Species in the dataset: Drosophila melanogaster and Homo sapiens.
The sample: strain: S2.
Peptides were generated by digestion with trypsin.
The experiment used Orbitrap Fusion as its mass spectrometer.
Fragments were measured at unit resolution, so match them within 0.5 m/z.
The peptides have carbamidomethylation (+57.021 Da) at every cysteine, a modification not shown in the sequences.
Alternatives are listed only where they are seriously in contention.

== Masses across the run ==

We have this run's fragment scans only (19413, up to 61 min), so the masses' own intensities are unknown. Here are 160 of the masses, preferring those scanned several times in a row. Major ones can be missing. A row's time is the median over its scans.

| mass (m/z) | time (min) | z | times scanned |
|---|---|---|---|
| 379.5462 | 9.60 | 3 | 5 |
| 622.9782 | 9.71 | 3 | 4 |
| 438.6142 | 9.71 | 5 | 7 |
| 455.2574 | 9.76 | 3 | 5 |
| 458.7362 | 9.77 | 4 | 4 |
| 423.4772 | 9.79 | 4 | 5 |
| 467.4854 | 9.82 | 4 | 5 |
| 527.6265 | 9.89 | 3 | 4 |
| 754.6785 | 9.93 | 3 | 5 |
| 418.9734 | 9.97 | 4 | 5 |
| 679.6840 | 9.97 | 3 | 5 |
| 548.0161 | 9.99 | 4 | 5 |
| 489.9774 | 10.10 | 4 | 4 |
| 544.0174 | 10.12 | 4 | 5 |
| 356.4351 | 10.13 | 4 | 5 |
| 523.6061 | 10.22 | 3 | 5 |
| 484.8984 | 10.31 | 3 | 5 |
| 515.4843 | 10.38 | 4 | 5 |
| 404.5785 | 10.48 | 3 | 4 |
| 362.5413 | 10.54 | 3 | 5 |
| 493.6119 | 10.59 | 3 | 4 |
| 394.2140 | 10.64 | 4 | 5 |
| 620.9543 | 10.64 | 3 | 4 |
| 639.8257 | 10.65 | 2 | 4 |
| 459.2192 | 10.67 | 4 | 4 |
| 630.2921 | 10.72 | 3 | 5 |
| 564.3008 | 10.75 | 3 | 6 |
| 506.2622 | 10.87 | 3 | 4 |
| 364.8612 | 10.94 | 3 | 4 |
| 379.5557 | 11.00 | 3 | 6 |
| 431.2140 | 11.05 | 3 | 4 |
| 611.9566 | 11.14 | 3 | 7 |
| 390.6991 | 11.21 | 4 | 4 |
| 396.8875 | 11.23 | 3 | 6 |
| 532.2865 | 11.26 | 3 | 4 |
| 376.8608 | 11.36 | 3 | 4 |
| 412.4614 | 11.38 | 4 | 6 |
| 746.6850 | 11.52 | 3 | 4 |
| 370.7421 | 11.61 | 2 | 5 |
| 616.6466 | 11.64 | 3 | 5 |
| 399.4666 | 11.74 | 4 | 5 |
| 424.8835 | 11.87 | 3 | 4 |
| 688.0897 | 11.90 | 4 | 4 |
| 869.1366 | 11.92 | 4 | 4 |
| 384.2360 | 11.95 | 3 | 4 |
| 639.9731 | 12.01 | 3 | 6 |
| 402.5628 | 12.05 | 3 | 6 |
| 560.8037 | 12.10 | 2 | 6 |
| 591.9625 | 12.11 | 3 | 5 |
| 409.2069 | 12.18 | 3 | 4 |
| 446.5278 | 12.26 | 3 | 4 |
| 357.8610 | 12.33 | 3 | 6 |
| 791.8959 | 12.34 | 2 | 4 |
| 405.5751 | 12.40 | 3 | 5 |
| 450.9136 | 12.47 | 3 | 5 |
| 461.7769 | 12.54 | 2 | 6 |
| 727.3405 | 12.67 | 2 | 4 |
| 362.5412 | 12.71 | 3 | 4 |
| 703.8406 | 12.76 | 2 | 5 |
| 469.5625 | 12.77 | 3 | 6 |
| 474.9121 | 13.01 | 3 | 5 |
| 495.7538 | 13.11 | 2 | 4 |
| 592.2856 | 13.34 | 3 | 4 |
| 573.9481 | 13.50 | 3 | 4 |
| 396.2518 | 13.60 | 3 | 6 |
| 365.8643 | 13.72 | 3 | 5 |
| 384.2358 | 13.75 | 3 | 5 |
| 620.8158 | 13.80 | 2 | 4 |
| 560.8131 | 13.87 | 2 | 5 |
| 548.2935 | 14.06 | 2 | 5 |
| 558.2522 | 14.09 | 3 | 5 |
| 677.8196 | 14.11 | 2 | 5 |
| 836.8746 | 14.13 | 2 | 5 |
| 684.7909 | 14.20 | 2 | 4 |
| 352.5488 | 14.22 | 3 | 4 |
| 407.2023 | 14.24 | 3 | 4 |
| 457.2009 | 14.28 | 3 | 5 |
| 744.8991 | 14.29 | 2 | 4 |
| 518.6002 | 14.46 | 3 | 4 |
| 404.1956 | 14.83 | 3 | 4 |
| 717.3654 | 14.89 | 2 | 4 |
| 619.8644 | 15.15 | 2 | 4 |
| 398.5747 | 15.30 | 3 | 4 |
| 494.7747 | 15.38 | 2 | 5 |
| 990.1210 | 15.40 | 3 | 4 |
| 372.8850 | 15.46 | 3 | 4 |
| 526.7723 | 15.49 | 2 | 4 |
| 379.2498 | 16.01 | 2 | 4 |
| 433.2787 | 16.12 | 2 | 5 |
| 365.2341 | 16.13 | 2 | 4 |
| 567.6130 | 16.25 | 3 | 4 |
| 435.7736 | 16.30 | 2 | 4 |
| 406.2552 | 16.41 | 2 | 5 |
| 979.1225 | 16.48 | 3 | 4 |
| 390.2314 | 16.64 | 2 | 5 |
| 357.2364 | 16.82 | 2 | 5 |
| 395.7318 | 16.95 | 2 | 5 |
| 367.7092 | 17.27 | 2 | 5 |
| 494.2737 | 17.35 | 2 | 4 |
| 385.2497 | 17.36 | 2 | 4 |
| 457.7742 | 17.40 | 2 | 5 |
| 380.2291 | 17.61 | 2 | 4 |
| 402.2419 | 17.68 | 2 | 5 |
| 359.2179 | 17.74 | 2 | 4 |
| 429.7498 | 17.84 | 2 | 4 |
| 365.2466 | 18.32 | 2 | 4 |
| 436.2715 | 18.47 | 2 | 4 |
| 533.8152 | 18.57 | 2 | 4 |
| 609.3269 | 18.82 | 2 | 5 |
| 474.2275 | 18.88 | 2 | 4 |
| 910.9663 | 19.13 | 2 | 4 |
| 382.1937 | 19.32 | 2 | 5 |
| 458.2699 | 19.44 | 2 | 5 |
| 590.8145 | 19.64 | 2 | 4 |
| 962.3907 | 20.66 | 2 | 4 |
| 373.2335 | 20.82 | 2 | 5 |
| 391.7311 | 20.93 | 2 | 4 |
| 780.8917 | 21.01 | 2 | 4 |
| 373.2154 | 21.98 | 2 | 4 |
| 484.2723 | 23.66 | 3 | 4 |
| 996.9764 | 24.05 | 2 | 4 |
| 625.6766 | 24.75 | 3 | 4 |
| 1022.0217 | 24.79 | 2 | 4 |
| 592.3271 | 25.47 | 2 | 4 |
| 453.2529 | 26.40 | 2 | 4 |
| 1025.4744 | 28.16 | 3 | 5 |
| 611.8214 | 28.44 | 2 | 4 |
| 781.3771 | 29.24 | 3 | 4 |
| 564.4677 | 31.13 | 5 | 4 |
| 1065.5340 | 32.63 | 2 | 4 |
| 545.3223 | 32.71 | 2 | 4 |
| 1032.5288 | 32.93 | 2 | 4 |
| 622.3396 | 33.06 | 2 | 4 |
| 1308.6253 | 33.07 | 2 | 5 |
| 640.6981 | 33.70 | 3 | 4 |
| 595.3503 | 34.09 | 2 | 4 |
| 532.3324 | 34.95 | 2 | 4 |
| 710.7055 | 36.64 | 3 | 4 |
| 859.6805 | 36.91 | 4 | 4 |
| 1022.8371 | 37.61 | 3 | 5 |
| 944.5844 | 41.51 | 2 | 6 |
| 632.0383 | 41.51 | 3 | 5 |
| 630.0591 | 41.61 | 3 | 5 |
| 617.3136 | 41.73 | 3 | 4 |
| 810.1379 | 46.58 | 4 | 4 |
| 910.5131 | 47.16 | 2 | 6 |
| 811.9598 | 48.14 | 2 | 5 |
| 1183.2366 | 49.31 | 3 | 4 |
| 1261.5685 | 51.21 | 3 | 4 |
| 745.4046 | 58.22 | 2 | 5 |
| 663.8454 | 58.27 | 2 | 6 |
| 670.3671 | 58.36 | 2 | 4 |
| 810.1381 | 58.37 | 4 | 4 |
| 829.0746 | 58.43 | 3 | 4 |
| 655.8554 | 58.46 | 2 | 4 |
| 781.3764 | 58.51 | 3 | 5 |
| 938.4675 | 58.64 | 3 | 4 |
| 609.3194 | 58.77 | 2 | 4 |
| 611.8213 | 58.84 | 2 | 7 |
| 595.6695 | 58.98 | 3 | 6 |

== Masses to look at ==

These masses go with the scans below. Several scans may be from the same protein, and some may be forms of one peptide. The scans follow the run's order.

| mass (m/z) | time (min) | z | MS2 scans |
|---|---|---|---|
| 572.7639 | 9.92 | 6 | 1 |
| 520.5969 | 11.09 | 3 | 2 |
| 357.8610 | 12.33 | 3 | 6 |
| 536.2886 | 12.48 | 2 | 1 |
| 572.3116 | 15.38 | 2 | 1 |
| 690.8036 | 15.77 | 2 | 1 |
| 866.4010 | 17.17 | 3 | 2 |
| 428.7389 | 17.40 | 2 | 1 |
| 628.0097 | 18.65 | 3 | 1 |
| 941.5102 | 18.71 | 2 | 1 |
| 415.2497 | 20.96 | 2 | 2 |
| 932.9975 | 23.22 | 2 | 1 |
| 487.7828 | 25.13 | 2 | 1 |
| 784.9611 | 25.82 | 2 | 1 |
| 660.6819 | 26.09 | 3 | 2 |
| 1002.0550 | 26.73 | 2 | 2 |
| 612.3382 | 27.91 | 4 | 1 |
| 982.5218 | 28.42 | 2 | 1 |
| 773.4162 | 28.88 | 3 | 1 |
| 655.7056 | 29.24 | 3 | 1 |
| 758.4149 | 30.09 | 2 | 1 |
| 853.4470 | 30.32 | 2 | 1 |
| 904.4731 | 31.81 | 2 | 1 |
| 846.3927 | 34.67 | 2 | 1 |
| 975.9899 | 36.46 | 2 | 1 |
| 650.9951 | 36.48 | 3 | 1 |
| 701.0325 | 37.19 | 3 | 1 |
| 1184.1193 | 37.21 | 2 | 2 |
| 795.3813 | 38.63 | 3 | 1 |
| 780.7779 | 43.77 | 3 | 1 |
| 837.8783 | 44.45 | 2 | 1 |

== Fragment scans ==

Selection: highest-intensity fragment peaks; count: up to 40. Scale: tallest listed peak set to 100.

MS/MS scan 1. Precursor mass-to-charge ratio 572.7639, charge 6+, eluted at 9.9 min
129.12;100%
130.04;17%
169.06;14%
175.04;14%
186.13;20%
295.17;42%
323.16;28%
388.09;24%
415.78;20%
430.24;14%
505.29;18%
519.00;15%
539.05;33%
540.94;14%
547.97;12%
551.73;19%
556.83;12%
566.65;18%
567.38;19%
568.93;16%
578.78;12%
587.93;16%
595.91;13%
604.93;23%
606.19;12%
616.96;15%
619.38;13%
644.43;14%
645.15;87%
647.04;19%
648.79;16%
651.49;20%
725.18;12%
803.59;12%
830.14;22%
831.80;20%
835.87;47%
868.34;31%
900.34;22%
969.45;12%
Fragment assignments: {"y10²⁺": 645.15, "y21³⁺": 835.87, "y8²⁺ or b17-H2O³⁺": 539.05, "y22³⁺": 868.34, "y6²⁺": 388.09, "b10": 830.14, "y14²⁺": 831.80, "b10²⁺": 415.78, "b6": 587.93, "y1": 175.04}
Best hit: GKPPAHAGGGPPSQQQHHSASEPDWDADERER - 90%

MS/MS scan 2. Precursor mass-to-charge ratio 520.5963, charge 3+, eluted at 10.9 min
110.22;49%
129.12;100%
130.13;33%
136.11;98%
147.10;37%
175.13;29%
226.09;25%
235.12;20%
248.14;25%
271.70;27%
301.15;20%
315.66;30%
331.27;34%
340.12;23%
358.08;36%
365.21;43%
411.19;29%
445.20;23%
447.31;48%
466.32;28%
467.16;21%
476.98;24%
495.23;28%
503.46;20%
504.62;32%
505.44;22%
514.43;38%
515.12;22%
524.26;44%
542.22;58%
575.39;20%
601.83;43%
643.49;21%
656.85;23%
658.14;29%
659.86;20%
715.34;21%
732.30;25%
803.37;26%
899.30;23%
Fragment assignments: {"y1-H2O": 129.12, "immonium Y": 136.11, "immonium H": 110.22, "y11³⁺": 447.31, "y4": 524.26, "y10²⁺": 601.83, "y1": 147.10, "b3": 358.08, "y5²⁺": 331.27, "b5": 658.14, "y3": 411.19, "b4": 495.23, "y7": 803.37, "y2": 248.14, "y6": 732.30, "b11²⁺": 656.85, "b3-H2O": 340.12, "b8": 899.30, "y6-NH3": 715.34, "b10²⁺": 575.39}
Best hit: YGHHYVAAHIYTK - 99%

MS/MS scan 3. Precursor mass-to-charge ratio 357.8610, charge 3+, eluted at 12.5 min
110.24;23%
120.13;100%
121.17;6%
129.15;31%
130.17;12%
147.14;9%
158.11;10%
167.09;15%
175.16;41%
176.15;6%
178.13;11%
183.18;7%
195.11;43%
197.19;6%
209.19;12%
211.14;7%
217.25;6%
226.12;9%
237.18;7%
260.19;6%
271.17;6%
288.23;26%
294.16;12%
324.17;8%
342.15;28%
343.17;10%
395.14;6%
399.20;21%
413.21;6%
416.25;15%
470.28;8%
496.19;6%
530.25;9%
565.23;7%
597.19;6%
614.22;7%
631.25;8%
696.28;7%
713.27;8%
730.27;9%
Fragment assignments: {"immonium F": 120.13, "y1": 175.16, "b3": 342.15, "y2": 288.23, "y3-NH3": 399.20, "y3": 416.25, "y1-NH3": 158.11, "y6": 730.27, "y4": 530.25, "y5": 631.25, "b3-H2O": 324.17, "y2-NH3": 271.17}
Best hit: FGHVTNQLR - 99%

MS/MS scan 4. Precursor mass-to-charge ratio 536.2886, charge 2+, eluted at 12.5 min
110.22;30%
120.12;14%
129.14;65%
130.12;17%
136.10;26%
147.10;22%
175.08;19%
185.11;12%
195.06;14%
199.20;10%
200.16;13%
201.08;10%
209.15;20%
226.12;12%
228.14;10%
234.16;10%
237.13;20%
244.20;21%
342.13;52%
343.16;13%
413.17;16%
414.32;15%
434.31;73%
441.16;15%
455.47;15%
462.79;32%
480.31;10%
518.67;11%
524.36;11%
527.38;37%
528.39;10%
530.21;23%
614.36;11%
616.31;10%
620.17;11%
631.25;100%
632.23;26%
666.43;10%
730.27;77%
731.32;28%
The same neutral mass as scan 3, at another charge and at about the same time. The peaks in common include that scan's b3, y1, y4, y5 and y6.
Fragment assignments: {"y5": 631.25, "y6": 730.27, "y7²⁺": 434.31, "b3": 342.13, "p-H2O²⁺": 527.38, "y8²⁺": 462.79, "y6+i": 731.32, "y5+i": 632.23, "y4": 530.21, "y1": 175.08, "a4": 413.17, "b4": 441.16}
Best hit: FGHVTNQLR - 99%

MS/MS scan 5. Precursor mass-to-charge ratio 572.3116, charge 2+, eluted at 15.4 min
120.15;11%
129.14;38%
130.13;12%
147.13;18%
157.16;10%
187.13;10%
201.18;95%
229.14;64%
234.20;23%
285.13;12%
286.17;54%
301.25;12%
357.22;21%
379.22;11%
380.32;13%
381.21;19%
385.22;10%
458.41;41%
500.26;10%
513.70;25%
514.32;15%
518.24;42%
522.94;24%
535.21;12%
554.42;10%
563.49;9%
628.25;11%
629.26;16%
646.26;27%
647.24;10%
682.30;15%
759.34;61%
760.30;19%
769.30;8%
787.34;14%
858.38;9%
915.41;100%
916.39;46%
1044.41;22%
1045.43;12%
Fragment assignments: {"y8": 915.41, "a2": 201.18, "b2": 229.14, "y6": 759.34, "b3": 286.17, "y8+i": 916.39, "y4": 518.24, "y8²⁺": 458.41, "y1-H2O": 129.14, "y5": 646.26, "y9²⁺": 522.94, "y2": 234.20, "y9": 1044.41, "a4": 357.22, "y3": 381.21, "y6+i": 760.30, "y1": 147.13, "y5-NH3": 629.26, "y6²⁺": 380.32, "y9+i": 1045.43, "immonium F": 120.15, "y4-H2O": 500.26, "b4": 385.22, "y5+i": 647.24, "p-H2O²⁺": 563.49, "y7": 858.38}
Best hit: VEGVLQHFSK - 99%

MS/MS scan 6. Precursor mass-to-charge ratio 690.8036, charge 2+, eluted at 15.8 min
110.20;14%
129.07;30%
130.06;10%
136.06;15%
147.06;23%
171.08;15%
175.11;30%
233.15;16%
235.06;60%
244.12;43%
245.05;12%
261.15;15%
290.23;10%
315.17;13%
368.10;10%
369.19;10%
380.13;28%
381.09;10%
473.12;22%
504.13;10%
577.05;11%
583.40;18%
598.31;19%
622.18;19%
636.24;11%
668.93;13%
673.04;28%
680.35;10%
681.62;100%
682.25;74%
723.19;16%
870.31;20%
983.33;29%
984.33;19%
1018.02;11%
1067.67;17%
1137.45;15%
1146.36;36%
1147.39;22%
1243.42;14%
Fragment assignments: {"p-H2O²⁺": 681.62, "b2": 235.06, "y9": 1146.36, "y1": 175.11, "y8": 983.33, "b3-H2O": 380.13, "y9+i": 1147.39, "y7": 870.31, "y10²⁺": 622.18, "y8+i": 984.33, "y6": 723.19, "immonium Y": 136.06, "y10": 1243.42, "y5": 636.24, "y2": 290.23, "b3-H2O+i": 381.09}
Best hit: HPYLFSCGEDR - 99%

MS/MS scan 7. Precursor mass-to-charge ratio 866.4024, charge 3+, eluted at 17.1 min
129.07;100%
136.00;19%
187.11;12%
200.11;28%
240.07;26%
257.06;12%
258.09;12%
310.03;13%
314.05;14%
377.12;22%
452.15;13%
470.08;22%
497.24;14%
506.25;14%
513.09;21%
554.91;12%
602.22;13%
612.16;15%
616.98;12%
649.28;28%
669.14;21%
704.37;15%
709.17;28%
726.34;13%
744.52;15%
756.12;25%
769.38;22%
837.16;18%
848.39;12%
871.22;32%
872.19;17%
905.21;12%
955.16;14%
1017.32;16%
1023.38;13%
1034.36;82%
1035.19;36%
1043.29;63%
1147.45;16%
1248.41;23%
Fragment assignments: {"y1-H2O": 129.07, "y8": 1034.36, "y17²⁺": 1043.29, "y8+i": 1035.19, "y7": 871.22, "b2": 200.11, "y6": 756.12, "y10": 1248.41, "y3": 377.12, "y5": 669.14, "b5": 513.09, "immonium Y": 136.00, "y7+i": 872.19, "y8-NH3": 1017.32, "y9": 1147.45, "y4": 506.25, "b13²⁺": 726.34, "b11-H2O²⁺": 602.22, "y2-H2O": 258.09, "b5²⁺": 257.06}
Best hit: AKPSEPPEQEQQTLYDSYETEK - 90%

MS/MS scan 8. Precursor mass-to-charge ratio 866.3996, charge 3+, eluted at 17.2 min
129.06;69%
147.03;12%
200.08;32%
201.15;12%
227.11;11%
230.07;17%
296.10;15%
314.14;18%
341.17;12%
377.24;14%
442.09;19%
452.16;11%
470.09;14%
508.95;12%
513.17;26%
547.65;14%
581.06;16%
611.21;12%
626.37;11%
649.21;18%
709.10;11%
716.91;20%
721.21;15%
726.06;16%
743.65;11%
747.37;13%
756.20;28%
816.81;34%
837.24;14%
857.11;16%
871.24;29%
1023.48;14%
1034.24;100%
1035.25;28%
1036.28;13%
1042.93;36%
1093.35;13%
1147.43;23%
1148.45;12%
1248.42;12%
The same precursor as scan 7 and at about the same time. Shared peaks include scan 7's b13²⁺, y3, y6, y7, y8, y9, y10 and y17²⁺.
Fragment assignments: {"y8": 1034.24, "y1-H2O": 129.06, "y17²⁺": 1042.93, "b2": 200.08, "y7": 871.24, "y6": 756.20, "y8+i": 1035.25, "b5": 513.17, "y9": 1147.43, "b13-H2O²⁺": 716.91, "b13²⁺": 726.06, "b10²⁺": 547.65, "y3": 377.24, "b10": 1093.35, "y10": 1248.42, "y1": 147.03, "b11²⁺": 611.21, "y9+i": 1148.45}
Best hit: AKPSEPPEQEQQTLYDSYETEK - 99%

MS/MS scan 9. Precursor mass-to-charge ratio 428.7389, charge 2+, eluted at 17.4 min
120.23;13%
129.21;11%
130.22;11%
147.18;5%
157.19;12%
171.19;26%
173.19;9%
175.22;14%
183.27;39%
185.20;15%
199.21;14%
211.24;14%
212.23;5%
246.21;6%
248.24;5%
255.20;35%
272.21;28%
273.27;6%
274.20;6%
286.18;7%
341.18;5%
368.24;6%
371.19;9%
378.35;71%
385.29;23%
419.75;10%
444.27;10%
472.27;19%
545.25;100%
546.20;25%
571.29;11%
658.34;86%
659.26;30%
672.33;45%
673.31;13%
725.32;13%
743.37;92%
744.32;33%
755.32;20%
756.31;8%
Fragment assignments: {"y4": 545.25, "y5": 658.34, "y6²⁺": 378.35, "y5+i": 659.26, "y2": 272.21, "a2": 171.19, "y4+i": 546.20, "y3": 385.29, "y6": 755.32, "b4": 472.27, "b2": 199.21, "y1": 175.22, "y1-H2O": 157.19, "p-H2O²⁺": 419.75, "a4": 444.27, "y6+i": 756.31, "y3-NH3": 368.24}
Best hit: TPLCLPR - 99%

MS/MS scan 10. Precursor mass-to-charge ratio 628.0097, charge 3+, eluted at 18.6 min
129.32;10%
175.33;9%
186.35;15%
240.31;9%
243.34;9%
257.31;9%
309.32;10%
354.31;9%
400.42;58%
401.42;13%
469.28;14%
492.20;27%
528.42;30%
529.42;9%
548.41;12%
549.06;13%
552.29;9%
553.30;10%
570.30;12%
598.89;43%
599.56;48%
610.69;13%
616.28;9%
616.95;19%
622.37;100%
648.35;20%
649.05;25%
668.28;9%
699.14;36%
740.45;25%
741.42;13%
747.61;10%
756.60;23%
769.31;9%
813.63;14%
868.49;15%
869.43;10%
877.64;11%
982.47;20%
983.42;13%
Fragment assignments: {"p-H2O³⁺": 622.37, "y3": 400.42, "y10²⁺": 598.89, "y12²⁺": 699.14, "y4": 528.42, "y8²⁺": 492.20, "y6": 740.45, "y13²⁺": 756.60, "y8": 982.47, "y11²⁺": 648.35, "y7": 868.49, "b4²⁺ or b2": 186.35, "y14²⁺": 813.63, "b5-NH3": 469.28, "y8+i": 983.42, "y6+i": 741.42, "y3+i": 401.42, "y9²⁺": 548.41, "b6-NH3": 570.30, "y16²⁺": 877.64, "y13-H2O²⁺": 747.61, "y7+i": 869.43, "y1": 175.33, "b3": 257.31, "y4+i": 529.42, "b7-H2O": 668.28}
Best hit: QGANDTVTLNQIVKPQR - 99%

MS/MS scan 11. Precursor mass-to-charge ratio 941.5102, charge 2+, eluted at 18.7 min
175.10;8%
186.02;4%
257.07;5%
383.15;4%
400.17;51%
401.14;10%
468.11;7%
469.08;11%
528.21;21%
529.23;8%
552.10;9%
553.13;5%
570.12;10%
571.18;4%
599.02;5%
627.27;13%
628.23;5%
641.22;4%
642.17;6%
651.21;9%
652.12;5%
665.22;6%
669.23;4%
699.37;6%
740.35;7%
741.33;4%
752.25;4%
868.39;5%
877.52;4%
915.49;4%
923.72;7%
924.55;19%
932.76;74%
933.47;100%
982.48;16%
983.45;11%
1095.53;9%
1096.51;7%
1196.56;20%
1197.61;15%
The same neutral mass as scan 10, in a different charge state and at about the same time. Shared peaks include scan 10's y1, y3, y4, y6, y7, y8, y10²⁺ and y16²⁺.
Fragment assignments: {"p-NH3²⁺": 933.47, "p-H2O²⁺": 932.76, "y3": 400.17, "y4": 528.21, "y10": 1196.56, "y8": 982.48, "y10+i": 1197.61, "y5": 627.27, "b5-NH3": 469.08, "y8+i": 983.45, "y3+i": 401.14, "b6-NH3": 570.12, "y9": 1095.53, "y4+i": 529.23, "y1": 175.10, "b5-H2O": 468.11, "y9+i": 1096.51, "y6": 740.35, "y7": 868.39, "b3": 257.07, "y10²⁺": 599.02, "y5+i": 628.23, "b7-NH3": 669.23, "y16²⁺": 877.52, "b6-NH3+i": 571.18, "y6+i": 741.33, "y3-NH3": 383.15, "b2": 186.02}
Best hit: QGANDTVTLNQIVKPQR - 99%

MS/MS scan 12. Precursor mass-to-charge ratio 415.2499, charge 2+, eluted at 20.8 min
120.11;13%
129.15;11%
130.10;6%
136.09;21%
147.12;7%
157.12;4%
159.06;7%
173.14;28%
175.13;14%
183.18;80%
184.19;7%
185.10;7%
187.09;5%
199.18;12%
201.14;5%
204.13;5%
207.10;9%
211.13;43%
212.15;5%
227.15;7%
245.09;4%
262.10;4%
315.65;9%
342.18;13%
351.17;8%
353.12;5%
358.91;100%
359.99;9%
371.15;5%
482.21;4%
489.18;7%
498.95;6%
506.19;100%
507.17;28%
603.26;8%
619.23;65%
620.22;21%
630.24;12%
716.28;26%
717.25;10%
Fragment assignments: {"y4": 506.19, "y6²⁺ or y3": 358.91, "a2": 183.18, "y5": 619.23, "b2": 211.13, "y4+i": 507.17, "y6": 716.28, "y5+i": 620.22, "y1": 175.13, "immonium F": 120.11, "y3-NH3": 342.18, "y6+i": 717.25, "y4-NH3": 489.18, "y1-H2O": 157.12, "y2": 262.10}
Best hit: LPIFPSR - 99%

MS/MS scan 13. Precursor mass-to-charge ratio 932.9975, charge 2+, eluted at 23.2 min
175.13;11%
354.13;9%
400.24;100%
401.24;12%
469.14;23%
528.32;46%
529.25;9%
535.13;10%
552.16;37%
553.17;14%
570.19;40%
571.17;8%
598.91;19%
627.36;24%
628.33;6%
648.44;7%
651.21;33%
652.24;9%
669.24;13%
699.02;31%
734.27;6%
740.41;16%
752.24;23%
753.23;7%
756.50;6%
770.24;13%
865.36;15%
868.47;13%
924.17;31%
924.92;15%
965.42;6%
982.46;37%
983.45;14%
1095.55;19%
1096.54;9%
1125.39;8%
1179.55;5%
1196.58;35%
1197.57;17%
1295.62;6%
Against scan 11, the neutral mass is about 17.03 Da lighter. Shared peaks include that scan's y4, y5, y6, y7, y8, y9, y10 and y10²⁺.
Fragment assignments: {"y3": 400.24, "y4": 528.32, "b6": 570.19, "y8": 982.46, "b6-H2O": 552.16, "y10": 1196.58, "b7-H2O": 651.21, "p-H2O²⁺": 924.17, "y12²⁺": 699.02, "y5": 627.36, "b5": 469.14, "b8-H2O": 752.24, "y9": 1095.55, "y10²⁺": 598.91, "y10+i": 1197.57, "y6": 740.41, "b9-H2O": 865.36, "p-NH3²⁺": 924.92, "y8+i": 983.45, "y7": 868.47, "b7": 669.24, "b8": 770.24, "y3+i": 401.24, "y1": 175.13, "y4+i": 529.25, "y9+i": 1096.54, "b4": 354.13, "b11": 1125.39, "b6+i": 571.17, "y11²⁺": 648.44, "y13²⁺": 756.50, "y8-NH3": 965.42, "y5+i": 628.33, "y11": 1295.62, "y10-NH3": 1179.55}
Best hit: [Gln->pyro-Glu]-QGANDTVTLNQIVKPQR - 99%

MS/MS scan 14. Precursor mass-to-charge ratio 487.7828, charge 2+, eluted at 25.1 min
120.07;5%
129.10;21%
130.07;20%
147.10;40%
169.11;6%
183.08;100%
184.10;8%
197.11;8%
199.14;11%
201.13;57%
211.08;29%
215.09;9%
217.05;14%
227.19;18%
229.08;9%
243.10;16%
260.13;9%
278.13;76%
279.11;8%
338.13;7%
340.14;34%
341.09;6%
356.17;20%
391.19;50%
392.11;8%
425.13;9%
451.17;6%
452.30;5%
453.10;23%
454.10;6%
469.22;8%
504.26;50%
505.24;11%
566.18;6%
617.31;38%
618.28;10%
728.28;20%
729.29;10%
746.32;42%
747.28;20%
Fragment assignments: {"y2": 278.13, "a2": 201.13, "y3": 391.19, "y4": 504.26, "y6": 746.32, "y1": 147.10, "y5": 617.31, "b3-H2O": 340.14, "b2-H2O": 211.08, "b4-H2O": 453.10, "y1-H2O": 129.10, "y6+i": 747.28, "y4+i": 505.24, "y5+i": 618.28, "b2": 229.08, "y2-H2O": 260.13, "y3+i": 392.11, "b4-H2O+i": 454.10, "b5-H2O": 566.18}
Best hit: EVELLIMK - 99%

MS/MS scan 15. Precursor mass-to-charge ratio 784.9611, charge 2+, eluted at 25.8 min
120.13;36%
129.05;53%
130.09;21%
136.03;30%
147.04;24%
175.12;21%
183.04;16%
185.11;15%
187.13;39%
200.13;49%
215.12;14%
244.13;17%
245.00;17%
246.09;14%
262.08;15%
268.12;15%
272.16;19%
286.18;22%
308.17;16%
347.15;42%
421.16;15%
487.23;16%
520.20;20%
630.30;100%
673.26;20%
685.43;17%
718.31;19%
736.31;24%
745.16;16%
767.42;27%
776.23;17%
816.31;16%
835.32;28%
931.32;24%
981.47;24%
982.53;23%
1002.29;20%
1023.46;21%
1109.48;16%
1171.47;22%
Fragment assignments: {"y6": 630.30, "y1-H2O": 129.05, "b2": 200.13, "y3 or b3": 347.15, "immonium F": 120.13, "y7": 767.42, "y9": 981.47, "y1": 147.04, "y12²⁺": 685.43, "p-H2O²⁺": 776.23, "y10": 1109.48, "b2-NH3": 183.04, "y2": 246.09}
Best hit: AQFLQTLHLAVTVK - 99%

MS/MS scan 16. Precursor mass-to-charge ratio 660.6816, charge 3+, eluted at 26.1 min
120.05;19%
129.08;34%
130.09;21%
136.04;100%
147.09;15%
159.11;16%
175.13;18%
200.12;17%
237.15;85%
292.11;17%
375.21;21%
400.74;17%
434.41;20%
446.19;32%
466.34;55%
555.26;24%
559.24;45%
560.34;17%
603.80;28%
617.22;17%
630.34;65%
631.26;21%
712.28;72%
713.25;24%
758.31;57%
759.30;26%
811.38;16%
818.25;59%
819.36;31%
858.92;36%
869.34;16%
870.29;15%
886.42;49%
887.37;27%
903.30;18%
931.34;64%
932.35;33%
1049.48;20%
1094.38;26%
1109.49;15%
Fragment assignments: {"immonium Y": 136.04, "y6": 630.34, "b8": 931.34, "b7": 818.25, "y7": 758.31, "b8²⁺": 466.34, "y8": 886.42, "y5": 559.24, "a1": 129.08, "b8+i": 932.35, "y4": 446.19, "b7+i": 819.36, "y8+i": 887.37, "b9": 1094.38, "y7+i": 759.30, "y6+i": 631.26, "y3": 375.21, "y9": 1049.48, "b16²⁺ or y16-H2O²⁺": 903.30, "y1": 175.13, "y5+i": 560.34, "b5": 617.22, "b3²⁺": 200.12}
Best hit: RLEM[Oxidation]ASNLYQQALASLR - 99%

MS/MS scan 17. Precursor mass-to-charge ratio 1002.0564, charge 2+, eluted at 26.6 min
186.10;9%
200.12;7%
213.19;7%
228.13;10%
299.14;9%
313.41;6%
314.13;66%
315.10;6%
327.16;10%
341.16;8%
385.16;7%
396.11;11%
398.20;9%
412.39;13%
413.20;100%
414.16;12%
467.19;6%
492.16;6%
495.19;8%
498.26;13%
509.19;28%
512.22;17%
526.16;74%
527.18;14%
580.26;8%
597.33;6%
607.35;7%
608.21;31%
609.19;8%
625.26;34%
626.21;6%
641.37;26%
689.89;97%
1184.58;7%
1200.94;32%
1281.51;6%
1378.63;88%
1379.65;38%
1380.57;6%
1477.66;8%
Fragment assignments: {"b4": 413.20, "y14²⁺": 689.89, "y14": 1378.63, "b5": 526.16, "b3": 314.13, "y14+i": 1379.65, "b6": 625.26, "b6-NH3": 608.21, "b5-NH3": 509.19, "y13²⁺": 641.37, "b5+i": 527.18, "a5": 498.26, "b4+i": 414.16, "b4-NH3": 396.11, "b2": 186.10, "y15": 1477.66, "b6-NH3+i": 609.19, "a4": 385.16, "y12": 1184.58, "b6-H2O": 607.35, "b6+i": 626.21, "a6": 597.33, "y13": 1281.51}
Best hit: NAQVIVPPPAIAGSLAQNSR - 90%

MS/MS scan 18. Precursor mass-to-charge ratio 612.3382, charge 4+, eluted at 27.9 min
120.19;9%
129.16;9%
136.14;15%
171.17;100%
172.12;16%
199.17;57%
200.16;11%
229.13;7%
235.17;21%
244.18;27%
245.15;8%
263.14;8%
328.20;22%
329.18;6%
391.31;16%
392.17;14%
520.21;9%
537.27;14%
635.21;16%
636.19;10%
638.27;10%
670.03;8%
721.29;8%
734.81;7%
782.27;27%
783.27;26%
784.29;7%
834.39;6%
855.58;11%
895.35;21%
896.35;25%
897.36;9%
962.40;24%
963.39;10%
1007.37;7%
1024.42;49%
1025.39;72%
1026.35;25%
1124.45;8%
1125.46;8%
Fragment assignments: {"y3²⁺": 171.17, "y5": 537.27, "b15²⁺": 855.58, "y6": 638.27, "y1-H2O": 129.16, "y5-NH3": 520.21, "b12²⁺": 734.81, "y8-NH3": 834.39}
Best hit: KIIEELRDVLEEAGNVTPVHGK - 90%

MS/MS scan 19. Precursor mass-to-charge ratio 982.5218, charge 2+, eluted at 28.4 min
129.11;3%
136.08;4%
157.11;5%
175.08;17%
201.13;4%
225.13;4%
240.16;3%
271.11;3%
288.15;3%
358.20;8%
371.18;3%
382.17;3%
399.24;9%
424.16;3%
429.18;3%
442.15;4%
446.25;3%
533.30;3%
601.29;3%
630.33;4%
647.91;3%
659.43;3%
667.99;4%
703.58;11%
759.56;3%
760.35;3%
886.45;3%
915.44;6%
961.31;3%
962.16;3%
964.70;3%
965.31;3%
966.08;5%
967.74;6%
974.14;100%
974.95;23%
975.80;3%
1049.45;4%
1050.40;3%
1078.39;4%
Compared with scan 16, the neutral mass is about 15.99 Da lighter. Shared peaks include that scan's y1, y4, y6, y8 and y9. Shifted by that mass: scan 16's b5 to 601.29, b8 to 915.44, b9 to 1078.39.
Fragment assignments: {"y1": 175.08, "b12²⁺": 703.58, "b3": 399.24, "y3-NH3": 358.20, "b8": 915.44, "y1-H2O": 157.11, "immonium Y": 136.08, "b9": 1078.39, "y6": 630.33, "y9": 1049.45, "b3-NH3": 382.17, "y2": 288.15, "y4-NH3": 429.18, "a3": 371.18, "a1": 129.11, "y9+i": 1050.40, "y2-NH3": 271.11, "y4": 446.25, "b5": 601.29, "y8": 886.45}
Best hit: RLEMASNLYQQALASLR - 99%

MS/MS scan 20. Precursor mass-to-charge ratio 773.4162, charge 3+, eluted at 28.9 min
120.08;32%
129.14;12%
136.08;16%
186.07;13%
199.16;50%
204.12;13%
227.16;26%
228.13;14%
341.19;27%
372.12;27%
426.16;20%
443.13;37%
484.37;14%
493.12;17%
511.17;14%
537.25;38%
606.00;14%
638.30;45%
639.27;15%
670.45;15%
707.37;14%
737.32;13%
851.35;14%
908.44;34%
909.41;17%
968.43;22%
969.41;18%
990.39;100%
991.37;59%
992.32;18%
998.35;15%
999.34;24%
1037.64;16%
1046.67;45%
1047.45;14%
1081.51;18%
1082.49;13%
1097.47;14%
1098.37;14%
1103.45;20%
Relative to scan 18, this peptide measures about 128.10 Da lighter. Recurring here: that scan's y5 and y6. Moved by the same mass, divided by the ion's charge: scan 18's b12²⁺ to 670.45 (b11²⁺ here).
Fragment assignments: {"a2": 199.16, "y19²⁺": 1046.67, "y6": 638.30, "y5": 537.25, "y9": 908.44, "y3": 341.19, "b2": 227.16, "b8": 968.43, "y20²⁺": 1103.45, "y8²⁺ or b7-H2O²⁺": 426.16, "b9": 1081.51, "y9+i": 909.41, "y19-H2O²⁺": 1037.64, "b11²⁺": 670.45, "y6+i": 639.27, "b10²⁺": 606.00, "y8": 851.35, "y7 or b6-NH3": 737.32, "b9+i": 1082.49, "y2": 204.12, "y2-H2O": 186.07, "y1-H2O": 129.14}
Best hit: IIEELRDVLEEAGNVTPVHGK - 99%

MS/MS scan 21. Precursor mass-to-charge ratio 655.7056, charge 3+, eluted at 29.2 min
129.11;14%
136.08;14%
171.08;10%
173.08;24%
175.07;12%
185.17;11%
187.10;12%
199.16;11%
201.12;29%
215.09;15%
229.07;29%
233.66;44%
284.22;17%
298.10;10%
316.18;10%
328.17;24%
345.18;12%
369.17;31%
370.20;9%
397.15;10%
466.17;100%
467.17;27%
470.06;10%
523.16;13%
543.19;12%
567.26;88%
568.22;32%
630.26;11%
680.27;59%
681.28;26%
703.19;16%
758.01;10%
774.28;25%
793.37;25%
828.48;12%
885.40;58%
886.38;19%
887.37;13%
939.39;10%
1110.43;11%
Fragment assignments: {"y4": 466.17, "y5": 567.26, "y6": 680.27, "y4²⁺": 233.66, "y5+i": 568.22, "y3": 369.17, "b2": 229.07, "a2": 201.12, "y4+i": 467.17, "y6+i": 681.28, "y7": 793.37, "y5²⁺": 284.22, "b10²⁺": 523.16, "y1": 175.07, "b5": 543.19, "y3²⁺": 185.17, "b4-H2O or y7²⁺": 397.15, "b9-H2O": 939.39, "b3": 316.18, "b3-H2O": 298.10, "y3+i": 370.20}
Best hit: VESVQLSLTSQLITPPPR - 99%

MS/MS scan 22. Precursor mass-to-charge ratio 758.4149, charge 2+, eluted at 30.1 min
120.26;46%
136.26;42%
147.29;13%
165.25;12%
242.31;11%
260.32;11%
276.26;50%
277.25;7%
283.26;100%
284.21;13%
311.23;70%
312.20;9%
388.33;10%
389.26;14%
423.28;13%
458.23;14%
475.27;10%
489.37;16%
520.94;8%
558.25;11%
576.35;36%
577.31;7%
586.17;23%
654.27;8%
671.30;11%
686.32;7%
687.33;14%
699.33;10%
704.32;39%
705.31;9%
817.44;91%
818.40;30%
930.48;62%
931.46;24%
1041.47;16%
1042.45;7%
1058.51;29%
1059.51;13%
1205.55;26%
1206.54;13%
Fragment assignments: {"a2": 283.26, "y7": 817.44, "b2": 311.23, "y8": 930.48, "immonium F": 120.26, "y6": 704.32, "y5": 576.35, "y7+i": 818.40, "y9": 1058.51, "y10": 1205.55, "y8+i": 931.46, "b4": 586.17, "y4": 489.37, "y9-NH3": 1041.47, "y6-NH3": 687.33, "b3": 458.23, "y9+i": 1059.51, "y10+i": 1206.54, "y1": 147.29, "a5": 671.30, "a4 or y5-H2O": 558.25, "y2": 260.32, "b5": 699.33, "y3": 388.33, "y6+i": 705.31, "y9-H2O²⁺": 520.94, "y5+i": 577.31, "y9-NH3+i": 1042.45, "y6-H2O": 686.32}
Best hit: YFFQILQSTQIK - 99%

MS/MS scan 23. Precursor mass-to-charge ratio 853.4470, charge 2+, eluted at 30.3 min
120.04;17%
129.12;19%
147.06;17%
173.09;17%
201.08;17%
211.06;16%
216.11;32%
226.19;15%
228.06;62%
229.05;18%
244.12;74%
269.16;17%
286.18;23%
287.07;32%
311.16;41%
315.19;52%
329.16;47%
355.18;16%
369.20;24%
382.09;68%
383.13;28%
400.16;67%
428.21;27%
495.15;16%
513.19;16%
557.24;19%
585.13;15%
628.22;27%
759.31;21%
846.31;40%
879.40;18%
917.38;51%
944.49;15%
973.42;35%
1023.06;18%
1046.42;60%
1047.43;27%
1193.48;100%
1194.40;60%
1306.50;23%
Fragment assignments: {"y11": 1193.48, "y2": 244.12, "b4-H2O": 382.09, "b4": 400.16, "b2": 228.06, "y11+i": 1194.40, "y10": 1046.42, "y3": 315.19, "y9": 917.38, "b3": 329.16, "b3-H2O": 311.16, "y8": 846.31, "y4": 428.21, "y10+i": 1047.43, "y6": 628.22, "y12": 1306.50, "y7": 759.31, "y5": 557.24, "y1-H2O": 129.12, "y1": 147.06, "immonium F": 120.04, "b2-NH3": 211.06, "b5-H2O": 495.15, "b5": 513.19}
Best hit: INTAIFEASMAEIAPK - 99%

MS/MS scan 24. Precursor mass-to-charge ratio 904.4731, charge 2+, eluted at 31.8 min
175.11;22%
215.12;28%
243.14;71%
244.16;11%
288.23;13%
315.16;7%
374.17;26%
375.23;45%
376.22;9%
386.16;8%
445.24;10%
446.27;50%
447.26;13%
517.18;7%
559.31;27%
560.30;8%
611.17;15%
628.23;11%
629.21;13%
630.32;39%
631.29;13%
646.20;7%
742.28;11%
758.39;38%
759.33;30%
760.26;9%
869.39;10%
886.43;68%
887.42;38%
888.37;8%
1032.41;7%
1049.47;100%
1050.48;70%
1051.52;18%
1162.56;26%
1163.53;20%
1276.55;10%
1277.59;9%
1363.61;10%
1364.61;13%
Relative to scan 19, the neutral mass is about 156.10 Da lighter. Recurring here: that scan's y1, y2, y4, y6, y8 and y9. Shifted by that mass: scan 19's b3 to 243.14 (b2 here), b5 to 445.24 (b4 here), b8 to 759.33 (b7 here).
Fragment assignments: {"y9": 1049.47, "b2": 243.14, "y8": 886.43, "y4": 446.27, "y3": 375.23, "y6": 630.32, "y7": 758.39, "y8+i": 887.42, "b7": 759.33, "a2": 215.12, "y5": 559.31, "y10": 1162.56, "b3": 374.17, "y1": 175.11, "y10+i": 1163.53, "b6-NH3": 629.21, "y6+i": 631.29, "y2": 288.23, "y4+i": 447.26, "b6-H2O": 628.23, "b7-NH3": 742.28, "y12": 1363.61, "y11": 1276.55, "y8-NH3": 869.39, "b4": 445.24, "y11+i": 1277.59, "b7+i": 760.26, "y3+i": 376.22, "y5+i": 560.30, "b6": 646.20, "b9-H2O": 1032.41}
Best hit: LEMASNLYQQALASLR - 99%

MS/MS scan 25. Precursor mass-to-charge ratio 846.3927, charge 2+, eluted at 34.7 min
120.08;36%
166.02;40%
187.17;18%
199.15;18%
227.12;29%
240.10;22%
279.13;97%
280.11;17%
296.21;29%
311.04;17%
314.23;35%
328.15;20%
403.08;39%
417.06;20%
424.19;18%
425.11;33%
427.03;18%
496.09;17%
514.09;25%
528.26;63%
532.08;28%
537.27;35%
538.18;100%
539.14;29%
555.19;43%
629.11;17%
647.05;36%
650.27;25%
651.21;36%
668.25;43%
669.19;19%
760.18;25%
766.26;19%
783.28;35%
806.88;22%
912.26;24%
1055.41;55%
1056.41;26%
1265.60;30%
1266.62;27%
Fragment assignments: {"b5-NH3": 538.18, "y2": 279.13, "b6": 668.25, "b5": 555.19, "y1": 166.02, "b6-NH3": 651.21, "immonium F": 120.08, "b7": 783.28, "b5-H2O": 537.27, "b4-NH3": 425.11, "b5-NH3+i": 539.14, "b6-H2O": 650.27, "b8": 912.26, "b2-NH3": 240.10, "b3": 328.15, "b7-NH3": 766.26, "b6+i": 669.19, "b4-H2O": 424.19, "b3-NH3": 311.04}
Best hit: QQANILDEGDDDVLF - 99%

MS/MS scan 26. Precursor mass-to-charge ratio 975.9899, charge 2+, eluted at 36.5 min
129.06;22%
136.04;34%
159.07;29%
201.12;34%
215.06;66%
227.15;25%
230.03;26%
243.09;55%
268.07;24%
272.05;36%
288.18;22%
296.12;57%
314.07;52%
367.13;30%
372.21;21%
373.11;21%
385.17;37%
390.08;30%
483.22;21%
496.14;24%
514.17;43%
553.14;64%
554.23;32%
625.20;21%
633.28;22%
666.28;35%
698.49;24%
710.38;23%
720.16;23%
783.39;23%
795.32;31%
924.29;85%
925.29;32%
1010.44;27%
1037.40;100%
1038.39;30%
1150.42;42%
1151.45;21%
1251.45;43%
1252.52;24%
Fragment assignments: {"y8": 1037.40, "y7": 924.29, "a2": 215.06, "y4": 553.14, "b3-H2O": 296.12, "b2": 243.09, "b3": 314.07, "y10": 1251.45, "b5": 514.17, "y9": 1150.42, "b4": 385.17, "y5": 666.28, "immonium Y": 136.04, "y7+i": 925.29, "y4+i": 554.23, "y6": 795.32, "b4-H2O": 367.13, "y3": 390.08, "y8+i": 1038.39, "immonium W": 159.07, "b9-NH3": 1010.44, "b5-H2O": 496.14, "y10+i": 1252.52, "b7-H2O": 783.39, "y11-H2O²⁺": 710.38, "y1-H2O": 129.06, "y9+i": 1151.45, "y3-NH3": 373.11}
Best hit: ELAAEWTLIEELYNEK - 99%

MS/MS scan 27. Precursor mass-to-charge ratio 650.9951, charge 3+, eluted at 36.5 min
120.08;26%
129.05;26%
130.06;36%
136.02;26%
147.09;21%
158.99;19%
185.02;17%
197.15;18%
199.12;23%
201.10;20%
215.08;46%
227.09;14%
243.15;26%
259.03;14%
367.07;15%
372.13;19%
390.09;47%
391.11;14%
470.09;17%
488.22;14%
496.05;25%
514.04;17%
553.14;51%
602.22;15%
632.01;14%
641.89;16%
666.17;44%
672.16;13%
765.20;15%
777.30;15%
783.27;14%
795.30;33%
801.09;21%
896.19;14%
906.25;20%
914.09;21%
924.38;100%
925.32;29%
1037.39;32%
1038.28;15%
Same neutral mass as scan 26, at another charge and at about the same time. Shared peaks include that scan's b2, y3, y4, y5, y6, y7 and y8.
Fragment assignments: {"y7": 924.38, "y4": 553.14, "y3": 390.09, "a2": 215.08, "y5": 666.17, "y1-NH3": 130.06, "y6": 795.30, "y8": 1037.39, "y7+i": 925.32, "y1-H2O": 129.05, "b2": 243.15, "immonium Y": 136.02, "b5-H2O": 496.05, "b7": 801.09, "y1": 147.09, "y7-H2O": 906.25, "y3-H2O": 372.13, "immonium W": 158.99, "b5 or b9²⁺": 514.04, "y8+i": 1038.28, "b4-H2O": 367.07, "y6-H2O": 777.30, "b7-H2O": 783.27, "y2-NH3": 259.03, "y3+i": 391.11, "a6": 672.16}
Best hit: ELAAEWTLIEELYNEK - 99%

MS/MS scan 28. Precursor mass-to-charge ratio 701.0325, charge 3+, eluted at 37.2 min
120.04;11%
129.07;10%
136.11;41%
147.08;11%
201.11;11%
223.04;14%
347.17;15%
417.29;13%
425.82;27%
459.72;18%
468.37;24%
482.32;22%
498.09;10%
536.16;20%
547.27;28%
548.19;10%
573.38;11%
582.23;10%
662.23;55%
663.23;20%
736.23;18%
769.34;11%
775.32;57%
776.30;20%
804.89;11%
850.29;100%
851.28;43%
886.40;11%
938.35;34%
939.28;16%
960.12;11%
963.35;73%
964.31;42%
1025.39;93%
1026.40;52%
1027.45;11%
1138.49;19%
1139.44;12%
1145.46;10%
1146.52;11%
Fragment assignments: {"b8": 850.29, "y9": 1025.39, "b9": 963.35, "y7": 775.32, "y6": 662.23, "y9+i": 1026.40, "b8+i": 851.28, "b9+i": 964.31, "immonium Y": 136.11, "y8": 938.35, "y5": 547.27, "b8²⁺": 425.82, "b9²⁺": 482.32, "y6+i": 663.23, "y7+i": 776.30, "b5": 536.16, "y10": 1138.49, "b7": 736.23, "y8+i": 939.28, "y3": 347.17, "y10+i": 1139.44, "b15-NH3²⁺ or b15-H2O²⁺": 804.89, "b11-NH3": 1146.52, "b14-NH3²⁺ or b14-H2O²⁺": 769.34, "y1": 147.08, "b11-H2O²⁺": 573.38, "y5+i": 548.19, "b11-H2O": 1145.46, "b11²⁺": 582.23, "y1-H2O": 129.07}
Best hit: GLDHIAENILSYLDAESLK - 99%

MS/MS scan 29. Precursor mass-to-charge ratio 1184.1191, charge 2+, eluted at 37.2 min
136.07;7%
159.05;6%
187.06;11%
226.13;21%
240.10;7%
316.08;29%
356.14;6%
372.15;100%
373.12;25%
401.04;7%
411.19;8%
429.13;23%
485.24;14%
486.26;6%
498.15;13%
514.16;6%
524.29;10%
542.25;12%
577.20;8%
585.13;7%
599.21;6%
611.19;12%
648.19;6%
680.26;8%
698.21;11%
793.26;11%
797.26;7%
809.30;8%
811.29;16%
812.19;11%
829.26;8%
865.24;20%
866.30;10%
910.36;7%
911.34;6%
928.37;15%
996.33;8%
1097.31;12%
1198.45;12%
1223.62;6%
Fragment assignments: {"y3": 372.15, "b3": 316.08, "y3+i": 373.12, "b4": 429.13, "y7": 865.24, "b8-H2O": 811.29, "b9": 928.37, "y4": 485.24, "y9": 1097.31, "y10": 1198.45, "b6-H2O": 611.19, "b5": 542.25, "b2": 187.06, "b7-H2O": 698.21, "b5-H2O": 524.29, "y7+i": 866.30, "b8": 829.26, "y8": 996.33, "b4-H2O": 411.19, "a4": 401.04, "immonium Y": 136.07, "b9-H2O": 910.36, "a2": 159.05, "a5": 514.16, "y4+i": 486.26, "y5": 648.19}
Best hit: SVEILSSLVLQTTMGCYLPQK - 99%

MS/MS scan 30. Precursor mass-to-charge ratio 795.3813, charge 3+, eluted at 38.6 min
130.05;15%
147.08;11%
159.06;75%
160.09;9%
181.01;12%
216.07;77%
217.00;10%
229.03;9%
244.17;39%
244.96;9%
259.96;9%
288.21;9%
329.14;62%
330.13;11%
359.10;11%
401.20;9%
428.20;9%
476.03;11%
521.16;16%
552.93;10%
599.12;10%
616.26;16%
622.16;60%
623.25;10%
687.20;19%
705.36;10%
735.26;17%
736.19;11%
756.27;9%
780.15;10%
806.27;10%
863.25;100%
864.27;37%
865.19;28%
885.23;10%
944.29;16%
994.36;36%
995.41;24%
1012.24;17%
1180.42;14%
Fragment assignments: {"y8": 863.25, "b2": 216.07, "immonium W": 159.06, "b3": 329.14, "y5": 622.16, "y8+i": 864.27, "y9": 994.36, "y9+i": 995.41, "b7": 687.20, "y6": 735.26, "y4": 521.16, "b6": 616.26, "y10": 1180.42, "y1": 147.08, "b6-NH3": 599.12, "y7": 806.27, "y5+i": 623.25, "y16²⁺": 885.23, "b8-H2O": 756.27, "b4": 428.20}
Best hit: SQIVGMASTLDTWMGAITNMEK - 99%

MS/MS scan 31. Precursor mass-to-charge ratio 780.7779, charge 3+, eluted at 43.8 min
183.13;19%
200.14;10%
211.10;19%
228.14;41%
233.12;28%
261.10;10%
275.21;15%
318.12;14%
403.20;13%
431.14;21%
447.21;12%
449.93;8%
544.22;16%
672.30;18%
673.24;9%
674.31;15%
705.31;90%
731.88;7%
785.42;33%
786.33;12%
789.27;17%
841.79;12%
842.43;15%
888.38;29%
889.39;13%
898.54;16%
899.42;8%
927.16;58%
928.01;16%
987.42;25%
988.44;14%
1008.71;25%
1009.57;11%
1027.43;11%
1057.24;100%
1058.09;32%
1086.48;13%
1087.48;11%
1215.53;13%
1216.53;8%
Fragment assignments: {"y19²⁺": 1057.24, "y19³⁺": 705.31, "y17²⁺": 927.16, "b2": 228.14, "y14²⁺": 785.42, "y8": 888.38, "y18²⁺": 1008.71, "y9": 987.42, "b2-NH3": 211.10, "y7": 789.27, "y10²⁺": 544.22, "y16²⁺": 898.54, "y15²⁺": 842.43, "y6": 674.31, "y2": 275.21, "y9+i": 988.44, "y11": 1215.53, "y10": 1086.48, "y8+i": 889.39, "y4": 447.21, "y10+i": 1087.48, "a2": 200.14, "y11+i": 1216.53}
Best hit: INPYGLIQILEVVVDNIGDKK - 99%

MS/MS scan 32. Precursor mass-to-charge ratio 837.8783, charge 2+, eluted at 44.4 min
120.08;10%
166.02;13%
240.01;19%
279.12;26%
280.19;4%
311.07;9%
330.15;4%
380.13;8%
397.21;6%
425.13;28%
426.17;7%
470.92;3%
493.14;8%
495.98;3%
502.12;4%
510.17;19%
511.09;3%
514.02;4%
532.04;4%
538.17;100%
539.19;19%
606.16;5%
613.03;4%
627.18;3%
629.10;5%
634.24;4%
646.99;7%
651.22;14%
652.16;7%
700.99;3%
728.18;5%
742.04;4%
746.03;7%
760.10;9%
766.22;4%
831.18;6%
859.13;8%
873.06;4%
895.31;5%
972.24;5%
Relative to scan 25, this peptide measures about 17.03 Da lighter. Recurring here: that scan's y1 and y2. Shifted by that mass: scan 25's b3 to 311.07, b5 to 538.17, b6 to 651.22, b7 to 766.22, b8 to 895.31.
Fragment assignments: {"b5": 538.17, "b4": 425.13, "y2": 279.12, "b5+i": 539.19, "b2": 240.01, "a5": 510.17, "b6": 651.22, "y1": 166.02, "immonium F": 120.08, "b3": 311.07, "y4": 493.14, "b4+i": 426.17, "b6+i": 652.16, "a4": 397.21, "b8": 895.31, "b7": 766.22, "b6-NH3": 634.24}
Best hit: [Gln->pyro-Glu]-QQANILDEGDDDVLF - 99%

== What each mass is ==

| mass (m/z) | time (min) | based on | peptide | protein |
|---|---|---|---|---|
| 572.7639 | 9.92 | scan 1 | GKPPAHAGGGPPSQQQHHSASEPDWDADERER | Flacc |
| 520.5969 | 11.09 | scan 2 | YGHHYVAAHIYTK | defl |
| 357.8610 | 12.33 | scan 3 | FGHVTNQLR | defl |
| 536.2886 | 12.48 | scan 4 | FGHVTNQLR | defl |
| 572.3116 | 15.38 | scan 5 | VEGVLQHFSK | defl |
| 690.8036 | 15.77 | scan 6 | HPYLFSCGEDR | Tango4 |
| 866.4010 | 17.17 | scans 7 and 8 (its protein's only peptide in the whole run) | AKPSEPPEQEQQTLYDSYETEK | Bub1 (rests on one peptide) |
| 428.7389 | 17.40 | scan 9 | TPLCLPR | defl (or a close relative) |
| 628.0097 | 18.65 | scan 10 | QGANDTVTLNQIVKPQR | defl |
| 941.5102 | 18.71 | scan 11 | QGANDTVTLNQIVKPQR | defl |
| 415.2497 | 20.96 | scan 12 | LPIFPSR | Vha36-1 (or a close relative) |
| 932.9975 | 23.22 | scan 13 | [Gln->pyro-Glu]-QGANDTVTLNQIVKPQR | defl |
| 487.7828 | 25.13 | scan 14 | EVELLIMK | Rpn9 |
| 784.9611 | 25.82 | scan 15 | AQFLQTLHLAVTVK | defl |
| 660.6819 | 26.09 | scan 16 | RLEM[Oxidation]ASNLYQQALASLR | defl |
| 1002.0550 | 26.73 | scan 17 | NAQVIVPPPAIAGSLAQNSR | defl |
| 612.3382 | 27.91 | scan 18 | KIIEELRDVLEEAGNVTPVHGK | Rpn9 |
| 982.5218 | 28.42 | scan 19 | RLEMASNLYQQALASLR | defl |
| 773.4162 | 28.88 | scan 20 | IIEELRDVLEEAGNVTPVHGK | Rpn9 |
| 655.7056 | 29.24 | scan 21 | VESVQLSLTSQLITPPPR | defl |
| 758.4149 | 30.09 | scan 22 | YFFQILQSTQIK | defl |
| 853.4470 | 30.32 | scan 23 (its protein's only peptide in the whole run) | INTAIFEASMAEIAPK | Vostok (rests on one peptide) |
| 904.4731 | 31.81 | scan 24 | LEMASNLYQQALASLR | defl |
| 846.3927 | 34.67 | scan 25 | QQANILDEGDDDVLF | Vha36-1 |
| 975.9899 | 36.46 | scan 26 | ELAAEWTLIEELYNEK | Rpn9 |
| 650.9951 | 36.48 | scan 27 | ELAAEWTLIEELYNEK | Rpn9 |
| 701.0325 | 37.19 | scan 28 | GLDHIAENILSYLDAESLK | slmb |
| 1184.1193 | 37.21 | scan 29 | SVEILSSLVLQTTMGCYLPQK | defl |
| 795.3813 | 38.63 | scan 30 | SQIVGMASTLDTWMGAITNMEK | Rpn9 |
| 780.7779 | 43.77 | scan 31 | INPYGLIQILEVVVDNIGDKK | Rpn9 |
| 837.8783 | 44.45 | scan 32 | [Gln->pyro-Glu]-QQANILDEGDDDVLF | Vha36-1 |

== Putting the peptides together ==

- Scans 2, 3, 4, 5, 9, 10, 11, 13, 15, 16, 17, 19, 21, 22, 24 and 29: 12 peptides of Integrator complex subunit 7 (defl, Q9VT41). These scans cover residues 520-540, 567-579, 634-650, 670-703, 709-717, 830-848, 874-883, 891-908 and 916-932 of its 1001 residues. 1 of the peptides could also come from a close relative.
- Scans 12, 25 and 32: 2 peptides of V-type proton ATPase subunit D 1 (Vha36-1, Q9V7D2). These scans cover residues 7-13 and 232-246 of its 246 residues. 1 of the peptides could also come from a close relative.
- Scans 14, 18, 20, 26, 27, 30 and 31: 6 peptides of 26S proteasome non-ATPase regulatory subunit 13 (Rpn9, Q7KMP8). These scans cover residues 22-37, 76-96, 139-160, 311-318 and 349-370 of its 382 residues.